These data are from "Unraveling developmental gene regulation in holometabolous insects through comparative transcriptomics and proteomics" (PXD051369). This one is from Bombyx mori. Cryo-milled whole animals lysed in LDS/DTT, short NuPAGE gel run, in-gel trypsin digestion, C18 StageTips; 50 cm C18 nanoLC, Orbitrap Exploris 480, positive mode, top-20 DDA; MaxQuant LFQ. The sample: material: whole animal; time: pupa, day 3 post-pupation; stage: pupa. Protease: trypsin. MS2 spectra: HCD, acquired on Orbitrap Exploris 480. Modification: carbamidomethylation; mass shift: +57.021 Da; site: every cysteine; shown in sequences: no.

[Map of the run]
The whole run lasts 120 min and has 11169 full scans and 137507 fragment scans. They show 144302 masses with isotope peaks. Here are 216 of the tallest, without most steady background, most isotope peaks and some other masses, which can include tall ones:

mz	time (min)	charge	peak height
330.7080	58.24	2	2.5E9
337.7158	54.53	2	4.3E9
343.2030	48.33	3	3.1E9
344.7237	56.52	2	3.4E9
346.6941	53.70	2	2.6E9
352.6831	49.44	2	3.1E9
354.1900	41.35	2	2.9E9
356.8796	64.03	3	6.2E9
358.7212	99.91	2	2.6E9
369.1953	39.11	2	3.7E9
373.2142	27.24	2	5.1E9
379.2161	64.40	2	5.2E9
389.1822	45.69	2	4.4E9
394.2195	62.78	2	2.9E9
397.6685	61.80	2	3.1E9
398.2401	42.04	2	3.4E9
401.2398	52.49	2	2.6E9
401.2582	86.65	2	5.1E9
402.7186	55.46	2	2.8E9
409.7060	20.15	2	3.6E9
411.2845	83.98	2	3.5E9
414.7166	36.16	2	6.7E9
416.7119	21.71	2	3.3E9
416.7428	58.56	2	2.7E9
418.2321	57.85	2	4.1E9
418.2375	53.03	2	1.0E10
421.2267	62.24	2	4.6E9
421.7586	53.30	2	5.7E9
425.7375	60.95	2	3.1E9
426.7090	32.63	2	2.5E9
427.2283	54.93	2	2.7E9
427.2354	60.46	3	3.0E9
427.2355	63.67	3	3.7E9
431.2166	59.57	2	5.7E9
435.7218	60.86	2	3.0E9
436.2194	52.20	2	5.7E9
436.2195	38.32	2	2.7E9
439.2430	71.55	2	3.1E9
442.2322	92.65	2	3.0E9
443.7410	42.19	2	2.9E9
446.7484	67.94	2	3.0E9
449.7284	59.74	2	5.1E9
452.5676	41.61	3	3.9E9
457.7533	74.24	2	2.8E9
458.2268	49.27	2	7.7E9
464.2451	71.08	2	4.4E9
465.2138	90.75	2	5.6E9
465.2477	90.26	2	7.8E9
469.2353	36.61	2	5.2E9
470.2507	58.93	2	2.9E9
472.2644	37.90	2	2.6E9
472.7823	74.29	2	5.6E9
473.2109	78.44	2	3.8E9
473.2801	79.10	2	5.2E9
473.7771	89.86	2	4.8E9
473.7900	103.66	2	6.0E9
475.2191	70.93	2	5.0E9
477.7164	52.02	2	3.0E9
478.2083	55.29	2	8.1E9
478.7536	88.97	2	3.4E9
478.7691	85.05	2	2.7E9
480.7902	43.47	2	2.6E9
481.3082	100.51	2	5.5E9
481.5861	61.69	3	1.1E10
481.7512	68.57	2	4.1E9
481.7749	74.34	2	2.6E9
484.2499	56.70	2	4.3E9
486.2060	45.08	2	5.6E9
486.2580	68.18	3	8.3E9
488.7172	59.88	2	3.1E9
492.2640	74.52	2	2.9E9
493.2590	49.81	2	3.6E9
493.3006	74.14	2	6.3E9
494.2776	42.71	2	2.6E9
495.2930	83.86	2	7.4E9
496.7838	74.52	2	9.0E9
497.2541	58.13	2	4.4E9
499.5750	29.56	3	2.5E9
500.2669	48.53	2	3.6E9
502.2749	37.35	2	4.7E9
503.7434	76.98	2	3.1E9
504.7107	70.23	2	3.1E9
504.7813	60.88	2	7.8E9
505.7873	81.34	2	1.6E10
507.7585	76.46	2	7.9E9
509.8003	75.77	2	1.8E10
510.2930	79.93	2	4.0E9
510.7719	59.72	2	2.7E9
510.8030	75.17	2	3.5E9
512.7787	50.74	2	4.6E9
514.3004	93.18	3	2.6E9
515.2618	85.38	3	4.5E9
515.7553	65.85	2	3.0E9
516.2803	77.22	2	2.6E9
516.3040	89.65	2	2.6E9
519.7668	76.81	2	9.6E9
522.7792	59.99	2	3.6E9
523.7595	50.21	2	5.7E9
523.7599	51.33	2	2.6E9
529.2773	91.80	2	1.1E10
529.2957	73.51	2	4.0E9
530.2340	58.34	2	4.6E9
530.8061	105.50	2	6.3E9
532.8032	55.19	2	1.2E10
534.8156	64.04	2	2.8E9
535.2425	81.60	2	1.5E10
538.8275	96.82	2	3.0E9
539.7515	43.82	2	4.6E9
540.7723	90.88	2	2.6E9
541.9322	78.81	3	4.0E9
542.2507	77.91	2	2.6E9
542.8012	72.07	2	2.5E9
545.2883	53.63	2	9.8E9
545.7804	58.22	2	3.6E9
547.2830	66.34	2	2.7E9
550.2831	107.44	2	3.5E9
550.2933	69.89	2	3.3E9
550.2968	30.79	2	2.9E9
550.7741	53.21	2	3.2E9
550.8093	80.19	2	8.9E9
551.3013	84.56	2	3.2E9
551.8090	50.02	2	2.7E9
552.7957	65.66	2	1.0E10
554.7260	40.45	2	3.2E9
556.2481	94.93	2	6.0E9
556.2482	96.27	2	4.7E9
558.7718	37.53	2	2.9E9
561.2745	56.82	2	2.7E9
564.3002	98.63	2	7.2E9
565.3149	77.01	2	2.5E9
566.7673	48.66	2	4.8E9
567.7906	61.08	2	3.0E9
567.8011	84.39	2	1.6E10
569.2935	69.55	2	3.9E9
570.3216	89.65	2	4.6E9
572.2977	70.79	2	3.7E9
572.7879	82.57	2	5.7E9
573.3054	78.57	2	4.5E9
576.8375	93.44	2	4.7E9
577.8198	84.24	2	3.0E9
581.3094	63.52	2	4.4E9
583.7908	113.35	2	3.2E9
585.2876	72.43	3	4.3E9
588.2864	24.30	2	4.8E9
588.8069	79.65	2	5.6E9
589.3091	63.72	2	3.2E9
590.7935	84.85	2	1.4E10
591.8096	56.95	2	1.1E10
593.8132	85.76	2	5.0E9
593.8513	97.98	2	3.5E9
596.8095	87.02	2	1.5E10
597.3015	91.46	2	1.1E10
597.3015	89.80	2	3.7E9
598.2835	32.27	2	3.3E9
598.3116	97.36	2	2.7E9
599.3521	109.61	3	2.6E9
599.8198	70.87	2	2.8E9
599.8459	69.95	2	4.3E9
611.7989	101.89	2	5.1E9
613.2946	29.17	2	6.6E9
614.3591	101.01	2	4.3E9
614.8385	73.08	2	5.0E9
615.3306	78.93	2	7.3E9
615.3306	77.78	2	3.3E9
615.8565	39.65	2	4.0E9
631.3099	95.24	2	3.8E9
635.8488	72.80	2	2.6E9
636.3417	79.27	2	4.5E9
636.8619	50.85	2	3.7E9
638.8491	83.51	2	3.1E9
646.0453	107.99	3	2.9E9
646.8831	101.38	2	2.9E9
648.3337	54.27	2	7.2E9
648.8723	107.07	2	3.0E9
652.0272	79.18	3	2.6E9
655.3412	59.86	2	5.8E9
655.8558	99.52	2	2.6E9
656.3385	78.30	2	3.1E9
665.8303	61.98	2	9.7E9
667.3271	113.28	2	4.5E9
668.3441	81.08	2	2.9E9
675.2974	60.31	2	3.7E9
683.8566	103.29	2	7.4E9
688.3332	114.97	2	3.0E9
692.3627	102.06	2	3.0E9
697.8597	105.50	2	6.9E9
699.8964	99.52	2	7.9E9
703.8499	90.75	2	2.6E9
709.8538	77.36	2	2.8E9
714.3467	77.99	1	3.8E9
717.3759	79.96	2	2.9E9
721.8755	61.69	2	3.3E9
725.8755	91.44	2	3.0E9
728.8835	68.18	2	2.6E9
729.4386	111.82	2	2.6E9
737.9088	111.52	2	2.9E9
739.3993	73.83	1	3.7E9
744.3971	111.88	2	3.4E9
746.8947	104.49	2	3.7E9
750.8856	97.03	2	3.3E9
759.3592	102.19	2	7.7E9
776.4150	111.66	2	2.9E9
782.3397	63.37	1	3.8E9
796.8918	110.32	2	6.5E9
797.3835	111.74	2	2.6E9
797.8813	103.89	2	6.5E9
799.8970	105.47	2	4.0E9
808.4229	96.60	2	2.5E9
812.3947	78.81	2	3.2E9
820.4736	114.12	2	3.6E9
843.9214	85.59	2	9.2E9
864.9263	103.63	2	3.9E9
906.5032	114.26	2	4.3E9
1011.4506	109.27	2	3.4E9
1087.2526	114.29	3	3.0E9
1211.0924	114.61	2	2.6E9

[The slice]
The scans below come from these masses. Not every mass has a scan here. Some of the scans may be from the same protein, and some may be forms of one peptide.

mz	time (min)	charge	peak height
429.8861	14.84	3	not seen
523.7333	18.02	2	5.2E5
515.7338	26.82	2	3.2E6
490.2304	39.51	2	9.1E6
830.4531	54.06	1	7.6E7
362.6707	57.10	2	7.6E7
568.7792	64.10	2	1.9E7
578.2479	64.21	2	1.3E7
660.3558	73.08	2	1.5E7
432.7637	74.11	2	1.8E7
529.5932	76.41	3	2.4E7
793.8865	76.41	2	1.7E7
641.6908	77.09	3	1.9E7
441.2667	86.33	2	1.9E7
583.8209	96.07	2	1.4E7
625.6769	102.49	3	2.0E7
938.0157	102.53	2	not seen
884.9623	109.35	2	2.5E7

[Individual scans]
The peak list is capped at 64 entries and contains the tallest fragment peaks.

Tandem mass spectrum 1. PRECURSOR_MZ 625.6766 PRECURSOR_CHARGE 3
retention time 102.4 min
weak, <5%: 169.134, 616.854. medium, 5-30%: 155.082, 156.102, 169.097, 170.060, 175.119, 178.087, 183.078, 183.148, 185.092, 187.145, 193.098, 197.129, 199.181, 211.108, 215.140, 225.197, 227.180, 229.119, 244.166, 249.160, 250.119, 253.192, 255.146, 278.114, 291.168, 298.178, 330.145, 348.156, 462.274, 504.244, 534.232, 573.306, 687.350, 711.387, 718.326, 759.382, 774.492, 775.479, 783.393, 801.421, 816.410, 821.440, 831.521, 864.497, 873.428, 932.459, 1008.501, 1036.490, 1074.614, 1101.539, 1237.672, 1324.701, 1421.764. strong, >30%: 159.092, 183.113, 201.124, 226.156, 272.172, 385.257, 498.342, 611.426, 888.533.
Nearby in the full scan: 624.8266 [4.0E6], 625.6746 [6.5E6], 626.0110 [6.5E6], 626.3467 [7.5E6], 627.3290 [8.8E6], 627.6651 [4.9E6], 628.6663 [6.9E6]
Sequences that fit:
* EVPKPSYWGGYLLIPR (confidence 99%)
From: Pyridoxine/pyridoxamine 5'-phosphate oxidase (PNPO, Q1PCB0)
Annotated peaks:
159.092 → imm(W)
169.134 → internal VP-CO
175.119 → y1
185.092 → internal PS
197.129 → internal VP
201.124 → a2
211.108 → b2-H2O
226.156 → internal PK
229.119 → b2
255.146 → y2-NH3
272.172 → y2
278.114 → internal GGY
298.178 → a3
330.145 → internal PSY-H2O
348.156 → internal PSY
385.257 → y3
498.342 → y4
573.306 → internal PKPSY
611.426 → y5
711.387 → y12^2
759.382 → internal PKPSYW
774.492 → y6
801.421 → b7
888.533 → y8
1074.614 → y9
1101.539 → b10
1237.672 → y10
1324.701 → y11
1421.764 → y12

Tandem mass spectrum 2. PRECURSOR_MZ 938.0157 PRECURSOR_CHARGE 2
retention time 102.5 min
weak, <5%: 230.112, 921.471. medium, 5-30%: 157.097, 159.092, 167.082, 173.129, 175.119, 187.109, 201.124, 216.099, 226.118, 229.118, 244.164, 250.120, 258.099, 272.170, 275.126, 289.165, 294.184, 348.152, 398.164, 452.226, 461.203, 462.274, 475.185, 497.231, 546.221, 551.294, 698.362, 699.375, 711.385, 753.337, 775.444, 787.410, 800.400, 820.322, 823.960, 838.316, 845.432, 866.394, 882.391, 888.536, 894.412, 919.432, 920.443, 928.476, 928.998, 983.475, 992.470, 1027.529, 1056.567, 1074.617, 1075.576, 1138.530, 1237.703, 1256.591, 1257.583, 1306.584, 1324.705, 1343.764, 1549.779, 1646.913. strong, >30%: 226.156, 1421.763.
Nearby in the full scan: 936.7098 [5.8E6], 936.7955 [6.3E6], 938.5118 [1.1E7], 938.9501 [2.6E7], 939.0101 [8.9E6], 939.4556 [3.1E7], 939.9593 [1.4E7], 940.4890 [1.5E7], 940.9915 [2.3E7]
The same neutral mass as scan 1, at another charge and at about the same time. Recurring here: scan 1's b2, y1, y2, y8, y9, y11, y12 and y12^2.
Sequences that fit:
* EVPKPSYWGGYLLIPR (confidence 99%)
From: Pyridoxine/pyridoxamine 5'-phosphate oxidase (PNPO, Q1PCB0)
Annotated peaks:
159.092 → imm(W)
175.119 → y1
201.124 → a2
229.118 → b2
272.170 → y2
711.385 → y12^2
775.444 → y13^2
823.960 → y14^2
888.536 → y8
928.998 → p-H2O^2
1074.617 → y9
1324.705 → y11
1421.763 → y12
1646.913 → y14

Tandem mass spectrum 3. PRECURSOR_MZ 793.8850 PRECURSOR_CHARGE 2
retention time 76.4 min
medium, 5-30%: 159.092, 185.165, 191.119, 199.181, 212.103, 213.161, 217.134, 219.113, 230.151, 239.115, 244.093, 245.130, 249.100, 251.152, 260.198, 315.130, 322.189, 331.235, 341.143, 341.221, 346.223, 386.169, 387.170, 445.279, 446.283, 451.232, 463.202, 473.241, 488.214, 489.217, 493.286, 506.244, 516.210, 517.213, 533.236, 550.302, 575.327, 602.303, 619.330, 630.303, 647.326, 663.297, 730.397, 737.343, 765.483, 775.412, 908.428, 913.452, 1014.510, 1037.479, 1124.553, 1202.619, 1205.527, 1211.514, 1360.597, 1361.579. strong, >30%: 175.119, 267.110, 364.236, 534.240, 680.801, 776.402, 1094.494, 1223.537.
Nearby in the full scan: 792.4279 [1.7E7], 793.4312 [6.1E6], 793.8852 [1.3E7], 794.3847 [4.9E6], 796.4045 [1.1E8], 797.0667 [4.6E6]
Sequences that fit:
* LLHEGEDGWVFER (confidence 99%)
From: Pyridoxine/pyridoxamine 5'-phosphate oxidase (PNPO, Q1PCB0)
Annotated peaks:
159.092 → imm(W)
175.119 → y1
199.181 → a2
239.115 → internal HE-CO
249.100 → internal HE-H2O
251.152 → internal LH
267.110 → internal HE
346.223 → b3-H2O
364.236 → b3
451.232 → y3
550.302 → b5
680.801 → y11^2
737.343 → y12^2
908.428 → y7
1037.479 → b9
1094.494 → y9
1205.527 → y10-H2O
1223.537 → y10
1360.597 → y11

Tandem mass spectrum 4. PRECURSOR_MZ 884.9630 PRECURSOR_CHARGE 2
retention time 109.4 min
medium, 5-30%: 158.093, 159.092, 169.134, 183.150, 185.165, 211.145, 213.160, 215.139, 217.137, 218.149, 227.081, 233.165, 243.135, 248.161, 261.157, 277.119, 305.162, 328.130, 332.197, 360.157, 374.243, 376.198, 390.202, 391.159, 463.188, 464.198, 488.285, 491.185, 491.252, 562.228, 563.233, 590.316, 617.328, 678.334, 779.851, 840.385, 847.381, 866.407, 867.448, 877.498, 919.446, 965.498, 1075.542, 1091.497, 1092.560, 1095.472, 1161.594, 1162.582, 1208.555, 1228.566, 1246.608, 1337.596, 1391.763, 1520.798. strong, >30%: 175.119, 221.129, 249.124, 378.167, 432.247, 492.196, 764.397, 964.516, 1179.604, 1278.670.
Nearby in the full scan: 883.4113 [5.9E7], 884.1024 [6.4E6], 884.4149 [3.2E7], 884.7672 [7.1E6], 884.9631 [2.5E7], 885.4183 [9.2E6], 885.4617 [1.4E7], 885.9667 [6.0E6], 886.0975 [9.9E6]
Sequences that fit:
* TFELVSQSIFENLNK (confidence 99%)
From: Complex III subunit 9 (A0A8R1WIL0)
Annotated peaks:
185.165 → internal LV-CO
213.160 → internal LV
215.139 → internal EL-CO
221.129 → a2
243.135 → internal EL
249.124 → b2
261.157 → y2
277.119 → internal FE
360.157 → b3-H2O
374.243 → y3
378.167 → b3
390.202 → internal FEL
488.285 → y4
491.252 → b4
590.316 → b5
617.328 → y5
764.397 → y6
964.516 → y8
1075.542 → y9-NH3
1092.560 → y9
1161.594 → y10-H2O
1162.582 → y10-NH3
1179.604 → y10
1278.670 → y11
1391.763 → y12
1520.798 → y13

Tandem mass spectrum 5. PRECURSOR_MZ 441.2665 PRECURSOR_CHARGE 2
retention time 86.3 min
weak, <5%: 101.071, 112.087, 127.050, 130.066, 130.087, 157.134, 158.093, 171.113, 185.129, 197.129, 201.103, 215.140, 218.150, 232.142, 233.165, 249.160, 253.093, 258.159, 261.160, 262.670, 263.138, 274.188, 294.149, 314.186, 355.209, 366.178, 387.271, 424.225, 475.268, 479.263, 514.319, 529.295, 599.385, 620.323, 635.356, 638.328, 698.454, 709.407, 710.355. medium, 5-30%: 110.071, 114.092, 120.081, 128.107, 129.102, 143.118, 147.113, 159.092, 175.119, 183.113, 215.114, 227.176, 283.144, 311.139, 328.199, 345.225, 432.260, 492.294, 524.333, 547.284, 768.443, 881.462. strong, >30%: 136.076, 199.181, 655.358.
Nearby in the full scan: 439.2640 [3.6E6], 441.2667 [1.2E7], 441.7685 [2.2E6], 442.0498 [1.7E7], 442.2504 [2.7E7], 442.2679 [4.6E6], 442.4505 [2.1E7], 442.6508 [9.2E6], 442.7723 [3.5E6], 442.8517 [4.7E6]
Sequences that fit:
* IIYFLGR (confidence 99%)
From: Uncharacterized protein (A0A8R2R7P3)
Annotated peaks:
112.087 → imm(R-NH3)
120.081 → imm(F)
136.076 → imm(Y)
143.118 → internal LG-CO
158.093 → y1-NH3
171.113 → internal LG
175.119 → y1
199.181 → a2
215.114 → y2-NH3
227.176 → b2
232.142 → y2
233.165 → internal FL-CO
261.160 → internal FL
283.144 → internal YF-CO
311.139 → internal YF
328.199 → y3-NH3
345.225 → y3
424.225 → internal IYF
432.260 → p-H2O^2
475.268 → y4-NH3
492.294 → y4
638.328 → y5-NH3
655.358 → y5
768.443 → y6

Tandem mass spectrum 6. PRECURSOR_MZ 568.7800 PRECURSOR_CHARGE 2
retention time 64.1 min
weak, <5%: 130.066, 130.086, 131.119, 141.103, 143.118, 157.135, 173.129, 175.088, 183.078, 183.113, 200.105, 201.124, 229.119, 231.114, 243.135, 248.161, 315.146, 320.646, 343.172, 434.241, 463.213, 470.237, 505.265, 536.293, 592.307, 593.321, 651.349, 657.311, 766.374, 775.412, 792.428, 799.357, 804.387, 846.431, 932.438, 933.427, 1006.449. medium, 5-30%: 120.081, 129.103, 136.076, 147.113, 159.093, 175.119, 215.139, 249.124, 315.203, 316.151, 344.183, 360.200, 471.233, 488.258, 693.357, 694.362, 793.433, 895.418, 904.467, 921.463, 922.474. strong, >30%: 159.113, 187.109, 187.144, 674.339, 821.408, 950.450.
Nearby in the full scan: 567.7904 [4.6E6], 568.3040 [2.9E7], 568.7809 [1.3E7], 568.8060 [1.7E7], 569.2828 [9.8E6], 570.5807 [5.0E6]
Sequences that fit:
* SVEFWQGQR (confidence 99%)
From: Pyridoxine/pyridoxamine 5'-phosphate oxidase (PNPO, Q1PCB0)
Annotated peaks:
120.081 → imm(F)
159.093 → imm(W)
159.113 → a2
175.119 → y1
187.109 → b2
201.124 → internal VE-CO
229.119 → internal VE
315.146 → internal WQ
316.151 → b3
343.172 → y3-NH3
360.200 → y3
471.233 → y4-NH3
488.258 → y4
657.311 → y5-NH3
674.339 → y5
804.387 → y6-NH3
821.408 → y6
932.438 → y7-H2O
933.427 → y7-NH3
950.450 → y7
Probably co-isolated: TLEVTGTWTK, 2+, precursor 568.30. Ions: y1 147.113, b2 215.139, y2 248.161, b3 344.183, y3 434.241, y5 592.307, y6 693.357, y7 792.428, y8 921.463

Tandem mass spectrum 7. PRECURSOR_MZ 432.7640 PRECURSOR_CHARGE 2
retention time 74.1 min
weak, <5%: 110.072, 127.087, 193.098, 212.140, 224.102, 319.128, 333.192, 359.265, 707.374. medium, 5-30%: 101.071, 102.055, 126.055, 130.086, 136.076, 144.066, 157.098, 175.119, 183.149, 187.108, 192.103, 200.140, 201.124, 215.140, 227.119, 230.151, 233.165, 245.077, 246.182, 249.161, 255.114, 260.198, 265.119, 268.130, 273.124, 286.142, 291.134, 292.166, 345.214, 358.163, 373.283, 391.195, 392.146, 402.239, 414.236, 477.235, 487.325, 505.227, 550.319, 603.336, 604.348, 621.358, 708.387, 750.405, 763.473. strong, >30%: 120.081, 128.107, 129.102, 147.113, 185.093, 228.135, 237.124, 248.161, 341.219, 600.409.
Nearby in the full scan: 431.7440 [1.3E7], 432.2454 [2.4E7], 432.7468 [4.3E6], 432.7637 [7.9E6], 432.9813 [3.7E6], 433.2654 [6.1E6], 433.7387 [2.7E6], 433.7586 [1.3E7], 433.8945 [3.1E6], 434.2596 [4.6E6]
Sequences that fit:
* TYLNLIK (confidence 99%)
From: Uncharacterized protein (A0A8R2R7P3)
Annotated peaks:
129.102 → y1-H2O
130.086 → y1-NH3
136.076 → imm(Y)
147.113 → y1
237.124 → a2
260.198 → y2
265.119 → b2
341.219 → internal LNL
373.283 → y3
487.325 → y4
600.409 → y5
763.473 → y6

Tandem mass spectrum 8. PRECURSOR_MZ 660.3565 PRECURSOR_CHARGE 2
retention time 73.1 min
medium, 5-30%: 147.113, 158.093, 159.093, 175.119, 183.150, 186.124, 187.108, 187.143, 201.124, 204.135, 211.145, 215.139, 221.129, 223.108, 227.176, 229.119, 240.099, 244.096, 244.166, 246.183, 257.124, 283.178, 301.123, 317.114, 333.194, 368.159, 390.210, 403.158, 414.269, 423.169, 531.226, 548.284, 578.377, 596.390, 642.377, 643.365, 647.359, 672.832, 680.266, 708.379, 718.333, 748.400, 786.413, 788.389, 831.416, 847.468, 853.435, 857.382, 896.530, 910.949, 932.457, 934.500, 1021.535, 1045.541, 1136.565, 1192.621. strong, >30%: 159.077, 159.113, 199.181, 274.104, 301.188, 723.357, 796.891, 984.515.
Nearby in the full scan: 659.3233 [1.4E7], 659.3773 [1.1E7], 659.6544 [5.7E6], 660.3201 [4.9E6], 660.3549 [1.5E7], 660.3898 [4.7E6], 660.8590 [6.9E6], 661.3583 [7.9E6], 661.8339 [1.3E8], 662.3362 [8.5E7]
Sequences that fit:
* LLEQQYMIPGK (confidence 99%)
From: Pyridoxine/pyridoxamine 5'-phosphate oxidase (PNPO, Q1PCB0)
Annotated peaks:
147.113 → y1
186.124 → y2-H2O
187.108 → y2-NH3
199.181 → a2
204.135 → y2
227.176 → b2
283.178 → y3-H2O
301.188 → y3
414.269 → y4
423.169 → internal QYM
708.379 → y6

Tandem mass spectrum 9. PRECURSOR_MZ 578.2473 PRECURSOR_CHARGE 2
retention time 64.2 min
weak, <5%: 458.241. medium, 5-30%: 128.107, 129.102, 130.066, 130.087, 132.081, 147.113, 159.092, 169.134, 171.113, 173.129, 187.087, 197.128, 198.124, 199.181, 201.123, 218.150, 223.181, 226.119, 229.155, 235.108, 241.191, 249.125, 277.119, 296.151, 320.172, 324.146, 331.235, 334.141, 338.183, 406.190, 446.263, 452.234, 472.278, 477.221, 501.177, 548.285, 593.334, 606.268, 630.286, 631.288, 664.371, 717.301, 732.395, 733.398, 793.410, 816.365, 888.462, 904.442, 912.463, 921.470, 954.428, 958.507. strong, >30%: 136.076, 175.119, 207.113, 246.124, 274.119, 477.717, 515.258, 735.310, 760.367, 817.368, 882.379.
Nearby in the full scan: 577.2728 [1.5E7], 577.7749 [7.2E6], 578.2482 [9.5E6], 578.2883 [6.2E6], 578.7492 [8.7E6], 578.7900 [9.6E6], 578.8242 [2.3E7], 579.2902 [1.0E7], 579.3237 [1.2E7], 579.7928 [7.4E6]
Sequences that fit:
* SWFEEACAR (confidence 99%)
From: Pyridoxine/pyridoxamine 5'-phosphate oxidase (PNPO, Q1PCB0)
Annotated peaks:
159.092 → imm(W)
175.119 → y1
246.124 → a2
274.119 → b2
406.190 → y3
477.221 → y4
606.268 → y5
717.301 → y6-H2O
735.310 → y6
882.379 → y7
Probably co-isolated: AYQEAFDIAK, 2+, precursor 578.29. Ions: y1 147.113, y2 218.150, b2 235.108, y3 331.235, y4 446.263, y5 593.334, y6 664.371, y7 793.410, y8 921.470

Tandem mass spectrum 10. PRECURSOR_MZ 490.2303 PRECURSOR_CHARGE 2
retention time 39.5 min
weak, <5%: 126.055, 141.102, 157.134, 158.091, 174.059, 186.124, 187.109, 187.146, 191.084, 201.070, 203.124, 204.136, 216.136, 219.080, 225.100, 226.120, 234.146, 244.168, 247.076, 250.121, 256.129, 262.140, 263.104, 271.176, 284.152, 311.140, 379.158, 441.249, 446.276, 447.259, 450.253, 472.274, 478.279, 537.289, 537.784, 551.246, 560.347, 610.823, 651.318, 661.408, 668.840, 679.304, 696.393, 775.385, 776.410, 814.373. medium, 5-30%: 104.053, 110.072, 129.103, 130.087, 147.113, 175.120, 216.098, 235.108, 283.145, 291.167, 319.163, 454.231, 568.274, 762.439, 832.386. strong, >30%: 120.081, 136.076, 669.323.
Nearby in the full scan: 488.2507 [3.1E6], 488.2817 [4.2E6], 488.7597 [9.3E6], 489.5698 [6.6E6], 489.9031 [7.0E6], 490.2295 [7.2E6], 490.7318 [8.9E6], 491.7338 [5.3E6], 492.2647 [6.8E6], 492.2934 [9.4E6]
Sequences that fit:
* FYTNYGSK (confidence 99%)
From: Pyridoxine/pyridoxamine 5'-phosphate oxidase (PNPO, Q1PCB0)
Annotated peaks:
120.081 → imm(F)
129.103 → y1-H2O
130.087 → y1-NH3
136.076 → imm(Y)
147.113 → y1
216.098 → internal TN
216.136 → y2-H2O
234.146 → y2
283.145 → a2
291.167 → y3
311.140 → b2
454.231 → y4
551.246 → y5-NH3
568.274 → y5
651.318 → y6-H2O
669.323 → y6
814.373 → y7-H2O
832.386 → y7

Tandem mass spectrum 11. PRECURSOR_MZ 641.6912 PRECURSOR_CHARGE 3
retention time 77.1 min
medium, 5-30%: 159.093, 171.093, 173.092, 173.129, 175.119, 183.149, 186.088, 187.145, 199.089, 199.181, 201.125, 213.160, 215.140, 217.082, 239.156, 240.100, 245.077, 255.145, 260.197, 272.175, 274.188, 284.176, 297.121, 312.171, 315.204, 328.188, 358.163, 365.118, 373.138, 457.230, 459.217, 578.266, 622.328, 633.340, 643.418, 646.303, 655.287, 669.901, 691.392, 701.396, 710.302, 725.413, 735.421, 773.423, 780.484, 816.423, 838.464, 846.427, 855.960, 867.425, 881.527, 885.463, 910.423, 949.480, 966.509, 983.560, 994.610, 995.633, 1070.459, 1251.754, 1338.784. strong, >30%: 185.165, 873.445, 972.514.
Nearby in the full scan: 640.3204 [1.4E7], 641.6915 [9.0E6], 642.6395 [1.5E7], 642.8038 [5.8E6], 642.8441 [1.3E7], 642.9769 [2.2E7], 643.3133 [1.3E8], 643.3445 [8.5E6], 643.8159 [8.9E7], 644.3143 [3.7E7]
Sequences that fit:
* LVDEQSGSLITHGNVLIK (confidence 99%)
From: Uncharacterized protein (A0A8R2R7P3)
Annotated peaks:
185.165 → a2
187.145 → y3^2
213.160 → b2
260.197 → y2
328.188 → b3
373.138 → internal DEQ
457.230 → b4
643.418 → y6
655.287 → b6-NH3
669.901 → y13^2
725.413 → y14-NH3^2
780.484 → y7
855.960 → y16^2
881.527 → y8
994.610 → y9
1251.754 → y12
1338.784 → y13

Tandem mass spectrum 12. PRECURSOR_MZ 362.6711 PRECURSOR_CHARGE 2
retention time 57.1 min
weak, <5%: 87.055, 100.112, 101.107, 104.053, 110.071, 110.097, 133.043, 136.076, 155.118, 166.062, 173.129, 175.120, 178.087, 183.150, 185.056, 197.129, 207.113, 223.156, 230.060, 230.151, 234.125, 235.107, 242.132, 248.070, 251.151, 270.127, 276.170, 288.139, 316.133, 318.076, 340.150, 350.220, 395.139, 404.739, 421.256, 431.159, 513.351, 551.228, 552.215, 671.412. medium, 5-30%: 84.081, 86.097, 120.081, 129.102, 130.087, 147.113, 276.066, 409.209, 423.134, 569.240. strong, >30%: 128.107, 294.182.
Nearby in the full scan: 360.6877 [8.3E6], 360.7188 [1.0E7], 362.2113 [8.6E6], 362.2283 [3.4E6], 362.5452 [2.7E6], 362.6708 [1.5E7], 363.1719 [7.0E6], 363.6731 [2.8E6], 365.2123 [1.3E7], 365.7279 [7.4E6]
Sequences that fit: unidentified

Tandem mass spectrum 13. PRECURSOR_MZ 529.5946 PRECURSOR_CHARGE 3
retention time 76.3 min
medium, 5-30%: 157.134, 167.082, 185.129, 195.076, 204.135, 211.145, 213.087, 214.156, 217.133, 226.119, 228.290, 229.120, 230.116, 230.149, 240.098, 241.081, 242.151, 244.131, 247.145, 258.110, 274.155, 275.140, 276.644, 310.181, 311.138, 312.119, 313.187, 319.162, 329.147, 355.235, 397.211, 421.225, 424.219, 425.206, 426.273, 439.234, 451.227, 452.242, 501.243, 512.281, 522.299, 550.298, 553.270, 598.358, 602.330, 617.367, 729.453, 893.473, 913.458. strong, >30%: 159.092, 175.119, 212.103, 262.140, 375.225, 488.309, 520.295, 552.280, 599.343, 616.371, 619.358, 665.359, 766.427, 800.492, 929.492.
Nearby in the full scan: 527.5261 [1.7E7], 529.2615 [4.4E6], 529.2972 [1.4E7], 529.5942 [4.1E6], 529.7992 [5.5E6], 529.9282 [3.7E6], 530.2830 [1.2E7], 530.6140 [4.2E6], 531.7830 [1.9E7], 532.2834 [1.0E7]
The same neutral mass as scan 3, at another charge and at about the same time. Recurring here: that scan's b5, y1 and y3.
Sequences that fit:
* LLHEGEDGWVFER (confidence 90%)
From: Pyridoxine/pyridoxamine 5'-phosphate oxidase (PNPO, Q1PCB0)
Annotated peaks:
159.092 → imm(W)
175.119 → y1
226.119 → y3^2
247.145 → b4^2
397.211 → y6^2
451.227 → y3
550.298 → b5
Probably co-isolated: KYFPLSFR, 2+, precursor 529.30. Ions: b3 439.234, y5 619.358, y6 766.427, y7 929.492

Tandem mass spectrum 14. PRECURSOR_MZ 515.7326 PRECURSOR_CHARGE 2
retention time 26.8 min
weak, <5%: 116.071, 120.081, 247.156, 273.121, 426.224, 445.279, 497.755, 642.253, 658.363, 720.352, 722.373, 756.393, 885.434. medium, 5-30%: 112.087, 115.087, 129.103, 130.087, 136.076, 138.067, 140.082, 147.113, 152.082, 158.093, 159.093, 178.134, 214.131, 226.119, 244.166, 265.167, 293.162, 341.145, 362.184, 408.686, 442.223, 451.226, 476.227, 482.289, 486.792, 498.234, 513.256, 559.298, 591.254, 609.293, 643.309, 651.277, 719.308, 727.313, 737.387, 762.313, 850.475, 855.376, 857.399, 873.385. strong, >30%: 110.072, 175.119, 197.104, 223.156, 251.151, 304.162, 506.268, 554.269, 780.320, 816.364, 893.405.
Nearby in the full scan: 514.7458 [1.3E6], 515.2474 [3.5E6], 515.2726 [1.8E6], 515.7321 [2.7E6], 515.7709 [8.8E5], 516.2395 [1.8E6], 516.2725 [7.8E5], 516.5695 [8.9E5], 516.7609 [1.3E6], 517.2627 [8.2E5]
Sequences that fit:
* HLETMDER (confidence 90%)
From: Uncharacterized protein (A0A8R2R7P3)
Annotated peaks:
110.072 → imm(H)
112.087 → imm(R-NH3)
158.093 → y1-NH3
175.119 → y1
223.156 → a2
251.151 → b2
304.162 → y2
362.184 → b3-H2O
651.277 → y5
727.313 → b6
762.313 → y6-H2O
780.320 → y6
893.405 → y7

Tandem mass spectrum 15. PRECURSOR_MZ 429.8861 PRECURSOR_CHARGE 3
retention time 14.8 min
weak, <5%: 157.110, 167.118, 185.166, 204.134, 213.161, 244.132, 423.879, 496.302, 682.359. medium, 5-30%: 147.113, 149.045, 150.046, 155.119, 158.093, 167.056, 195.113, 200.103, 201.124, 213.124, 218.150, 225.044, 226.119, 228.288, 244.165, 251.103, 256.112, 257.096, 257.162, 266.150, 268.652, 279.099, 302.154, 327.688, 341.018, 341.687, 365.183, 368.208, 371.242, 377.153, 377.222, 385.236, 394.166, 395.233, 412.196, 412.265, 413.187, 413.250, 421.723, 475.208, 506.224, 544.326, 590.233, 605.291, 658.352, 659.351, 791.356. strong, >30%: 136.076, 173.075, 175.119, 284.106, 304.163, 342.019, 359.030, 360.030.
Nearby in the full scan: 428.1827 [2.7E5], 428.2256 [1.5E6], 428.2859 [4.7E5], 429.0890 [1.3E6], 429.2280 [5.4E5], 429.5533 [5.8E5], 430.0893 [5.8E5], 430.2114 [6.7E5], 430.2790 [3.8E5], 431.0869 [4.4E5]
Sequences that fit:
* RPNKGEVSDER with an M+1 precursor (confidence 99%)
From: Pyridoxine/pyridoxamine 5'-phosphate oxidase (PNPO, Q1PCB0)
Annotated peaks:
157.110 → y1-H2O
158.093 → y1-NH3
175.119 → y1
268.652 → b5-NH3^2
304.163 → y2
341.687 → b6^2
368.208 → b3
423.879 → p-NH3^3
496.302 → b4
506.224 → y4
605.291 → y5
682.359 → b6
791.356 → y7

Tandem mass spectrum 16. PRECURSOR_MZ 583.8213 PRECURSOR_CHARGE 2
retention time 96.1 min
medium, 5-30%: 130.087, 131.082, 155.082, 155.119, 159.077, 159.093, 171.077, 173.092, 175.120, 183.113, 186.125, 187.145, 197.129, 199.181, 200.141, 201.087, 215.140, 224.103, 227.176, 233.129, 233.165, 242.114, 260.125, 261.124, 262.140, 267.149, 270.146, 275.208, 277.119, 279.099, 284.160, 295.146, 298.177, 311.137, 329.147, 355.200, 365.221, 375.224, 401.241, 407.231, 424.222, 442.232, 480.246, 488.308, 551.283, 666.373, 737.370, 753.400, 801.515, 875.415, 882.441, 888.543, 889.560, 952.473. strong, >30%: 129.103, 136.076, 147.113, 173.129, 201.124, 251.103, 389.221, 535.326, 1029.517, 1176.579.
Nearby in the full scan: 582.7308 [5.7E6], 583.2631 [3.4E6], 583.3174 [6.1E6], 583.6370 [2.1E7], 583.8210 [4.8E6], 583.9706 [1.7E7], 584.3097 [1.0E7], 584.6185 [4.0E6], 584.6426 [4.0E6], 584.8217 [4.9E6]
Sequences that fit:
* DYSSLIILDK (confidence 99%)
From: Uncharacterized protein (A0A8R2R7P3)
Annotated peaks:
129.103 → y1-H2O
130.087 → y1-NH3
136.076 → imm(Y)
147.113 → y1
251.103 → a2
262.140 → y2
279.099 → b2
375.224 → y3
401.241 → internal SSLI
488.308 → y4
801.515 → y7
888.543 → y8

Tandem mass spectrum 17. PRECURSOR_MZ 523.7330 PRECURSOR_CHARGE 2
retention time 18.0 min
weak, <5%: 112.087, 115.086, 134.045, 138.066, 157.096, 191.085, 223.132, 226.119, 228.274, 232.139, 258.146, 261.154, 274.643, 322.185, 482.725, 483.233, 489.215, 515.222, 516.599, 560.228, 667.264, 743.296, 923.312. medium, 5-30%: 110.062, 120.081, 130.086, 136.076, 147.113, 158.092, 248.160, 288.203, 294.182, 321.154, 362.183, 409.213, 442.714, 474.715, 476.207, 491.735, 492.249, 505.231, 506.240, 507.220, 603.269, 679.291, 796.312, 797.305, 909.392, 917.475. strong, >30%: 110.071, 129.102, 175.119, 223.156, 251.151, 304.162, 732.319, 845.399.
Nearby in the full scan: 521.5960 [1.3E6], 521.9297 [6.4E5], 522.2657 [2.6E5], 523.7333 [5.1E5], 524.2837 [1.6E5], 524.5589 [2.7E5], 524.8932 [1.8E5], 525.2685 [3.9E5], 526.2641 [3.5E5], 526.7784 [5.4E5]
Against scan 14, this peptide measures about 16.00 Da heavier. The peaks in common include scan 14's b2, y1 and y2. Shifted by that mass: scan 14's b6 to 743.296, y5 to 667.264, y6 to 796.312, y7 to 909.392.
Sequences that fit:
* HLETM[+15.9949]DER (confidence 99%)
From: Uncharacterized protein (A0A8R2R7P3)
Annotated peaks:
110.071 → imm(H)
112.087 → imm(R-NH3)
158.092 → y1-NH3
175.119 → y1
223.156 → a2
251.151 → b2
304.162 → y2
362.183 → b3-H2O
491.735 → p-CH4SO^2
515.222 → p-NH3^2
603.269 → y5-CH4SO
667.264 → y5
732.319 → y6-CH4SO
743.296 → b6
796.312 → y6
845.399 → y7-CH4SO
909.392 → y7

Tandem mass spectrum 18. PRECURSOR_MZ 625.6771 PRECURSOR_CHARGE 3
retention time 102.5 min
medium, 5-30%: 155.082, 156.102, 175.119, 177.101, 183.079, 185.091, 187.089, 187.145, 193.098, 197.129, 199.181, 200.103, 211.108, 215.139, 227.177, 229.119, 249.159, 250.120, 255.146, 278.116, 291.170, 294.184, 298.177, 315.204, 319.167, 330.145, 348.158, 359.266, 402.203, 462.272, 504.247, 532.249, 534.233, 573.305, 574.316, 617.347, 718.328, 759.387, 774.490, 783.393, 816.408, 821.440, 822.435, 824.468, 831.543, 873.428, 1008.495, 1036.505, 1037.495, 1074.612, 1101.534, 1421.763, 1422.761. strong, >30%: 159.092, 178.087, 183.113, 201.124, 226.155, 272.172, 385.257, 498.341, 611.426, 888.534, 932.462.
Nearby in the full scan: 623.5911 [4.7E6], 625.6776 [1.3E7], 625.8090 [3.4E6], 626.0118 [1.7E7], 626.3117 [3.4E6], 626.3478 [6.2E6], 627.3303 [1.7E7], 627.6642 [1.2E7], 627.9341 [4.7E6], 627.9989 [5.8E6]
The same precursor as scan 1 and at about the same time. The peaks in common include that scan's y2, y3, y4, y5, y6, y8, y9 and y12.
Sequences that fit:
* EVPKPSYWGGYLLIPR (confidence 99%)
From: Pyridoxine/pyridoxamine 5'-phosphate oxidase (PNPO, Q1PCB0)
Annotated peaks:
159.092 → imm(W)
175.119 → y1
185.091 → internal PS
197.129 → internal VP
199.181 → internal LL-CO
201.124 → a2
211.108 → b2-H2O
226.155 → internal PK
227.177 → internal LL
229.119 → b2
255.146 → y2-NH3
272.172 → y2
278.116 → internal GGY
298.177 → a3
330.145 → internal PSY-H2O
348.158 → internal PSY
385.257 → y3
498.341 → y4
534.233 → internal PSYW
573.305 → internal PKPSY
611.426 → y5
759.387 → internal PKPSYW
774.490 → y6
888.534 → y8
1074.612 → y9
1101.534 → b10
1421.763 → y12
1422.761 → y12 13C

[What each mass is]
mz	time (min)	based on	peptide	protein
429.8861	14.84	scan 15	RPNKGEVSDER with an M+1 precursor	PNPO
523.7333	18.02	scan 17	HLETM[+15.9949]DER	Uncharacterized protein (A0A8R2R7P3)
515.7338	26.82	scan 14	HLETMDER	Uncharacterized protein (A0A8R2R7P3)
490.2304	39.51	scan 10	FYTNYGSK	PNPO
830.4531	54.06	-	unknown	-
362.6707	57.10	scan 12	unknown	-
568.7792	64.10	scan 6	SVEFWQGQR	PNPO
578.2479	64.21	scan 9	SWFEEACAR	PNPO
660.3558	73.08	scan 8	LLEQQYMIPGK	PNPO
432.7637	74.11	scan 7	TYLNLIK	Uncharacterized protein (A0A8R2R7P3)
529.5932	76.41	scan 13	LLHEGEDGWVFER	PNPO
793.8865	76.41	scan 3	LLHEGEDGWVFER	PNPO
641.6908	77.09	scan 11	LVDEQSGSLITHGNVLIK	Uncharacterized protein (A0A8R2R7P3)
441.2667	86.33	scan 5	IIYFLGR	Uncharacterized protein (A0A8R2R7P3)
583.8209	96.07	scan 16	DYSSLIILDK	Uncharacterized protein (A0A8R2R7P3)
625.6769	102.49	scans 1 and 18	EVPKPSYWGGYLLIPR	PNPO
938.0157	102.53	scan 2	EVPKPSYWGGYLLIPR	PNPO
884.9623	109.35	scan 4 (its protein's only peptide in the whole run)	TFELVSQSIFENLNK	Complex III subunit 9 (A0A8R1WIL0) (rests on one peptide)

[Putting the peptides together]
- Scans 1, 2, 3, 6, 8, 9, 10, 13, 15 and 18: 7 peptides of Pyridoxine/pyridoxamine 5'-phosphate oxidase (PNPO, Q1PCB0). These scans cover residues 59-67, 104-111, 185-220 and 231-254 of its 257 residues.
- Scans 5, 7, 11, 14, 16 and 17: 5 peptides of Uncharacterized protein (A0A8R2R7P3). These scans cover residues 73-80, 115-121, 157-163, 190-199 and 428-445 of its 524 residues.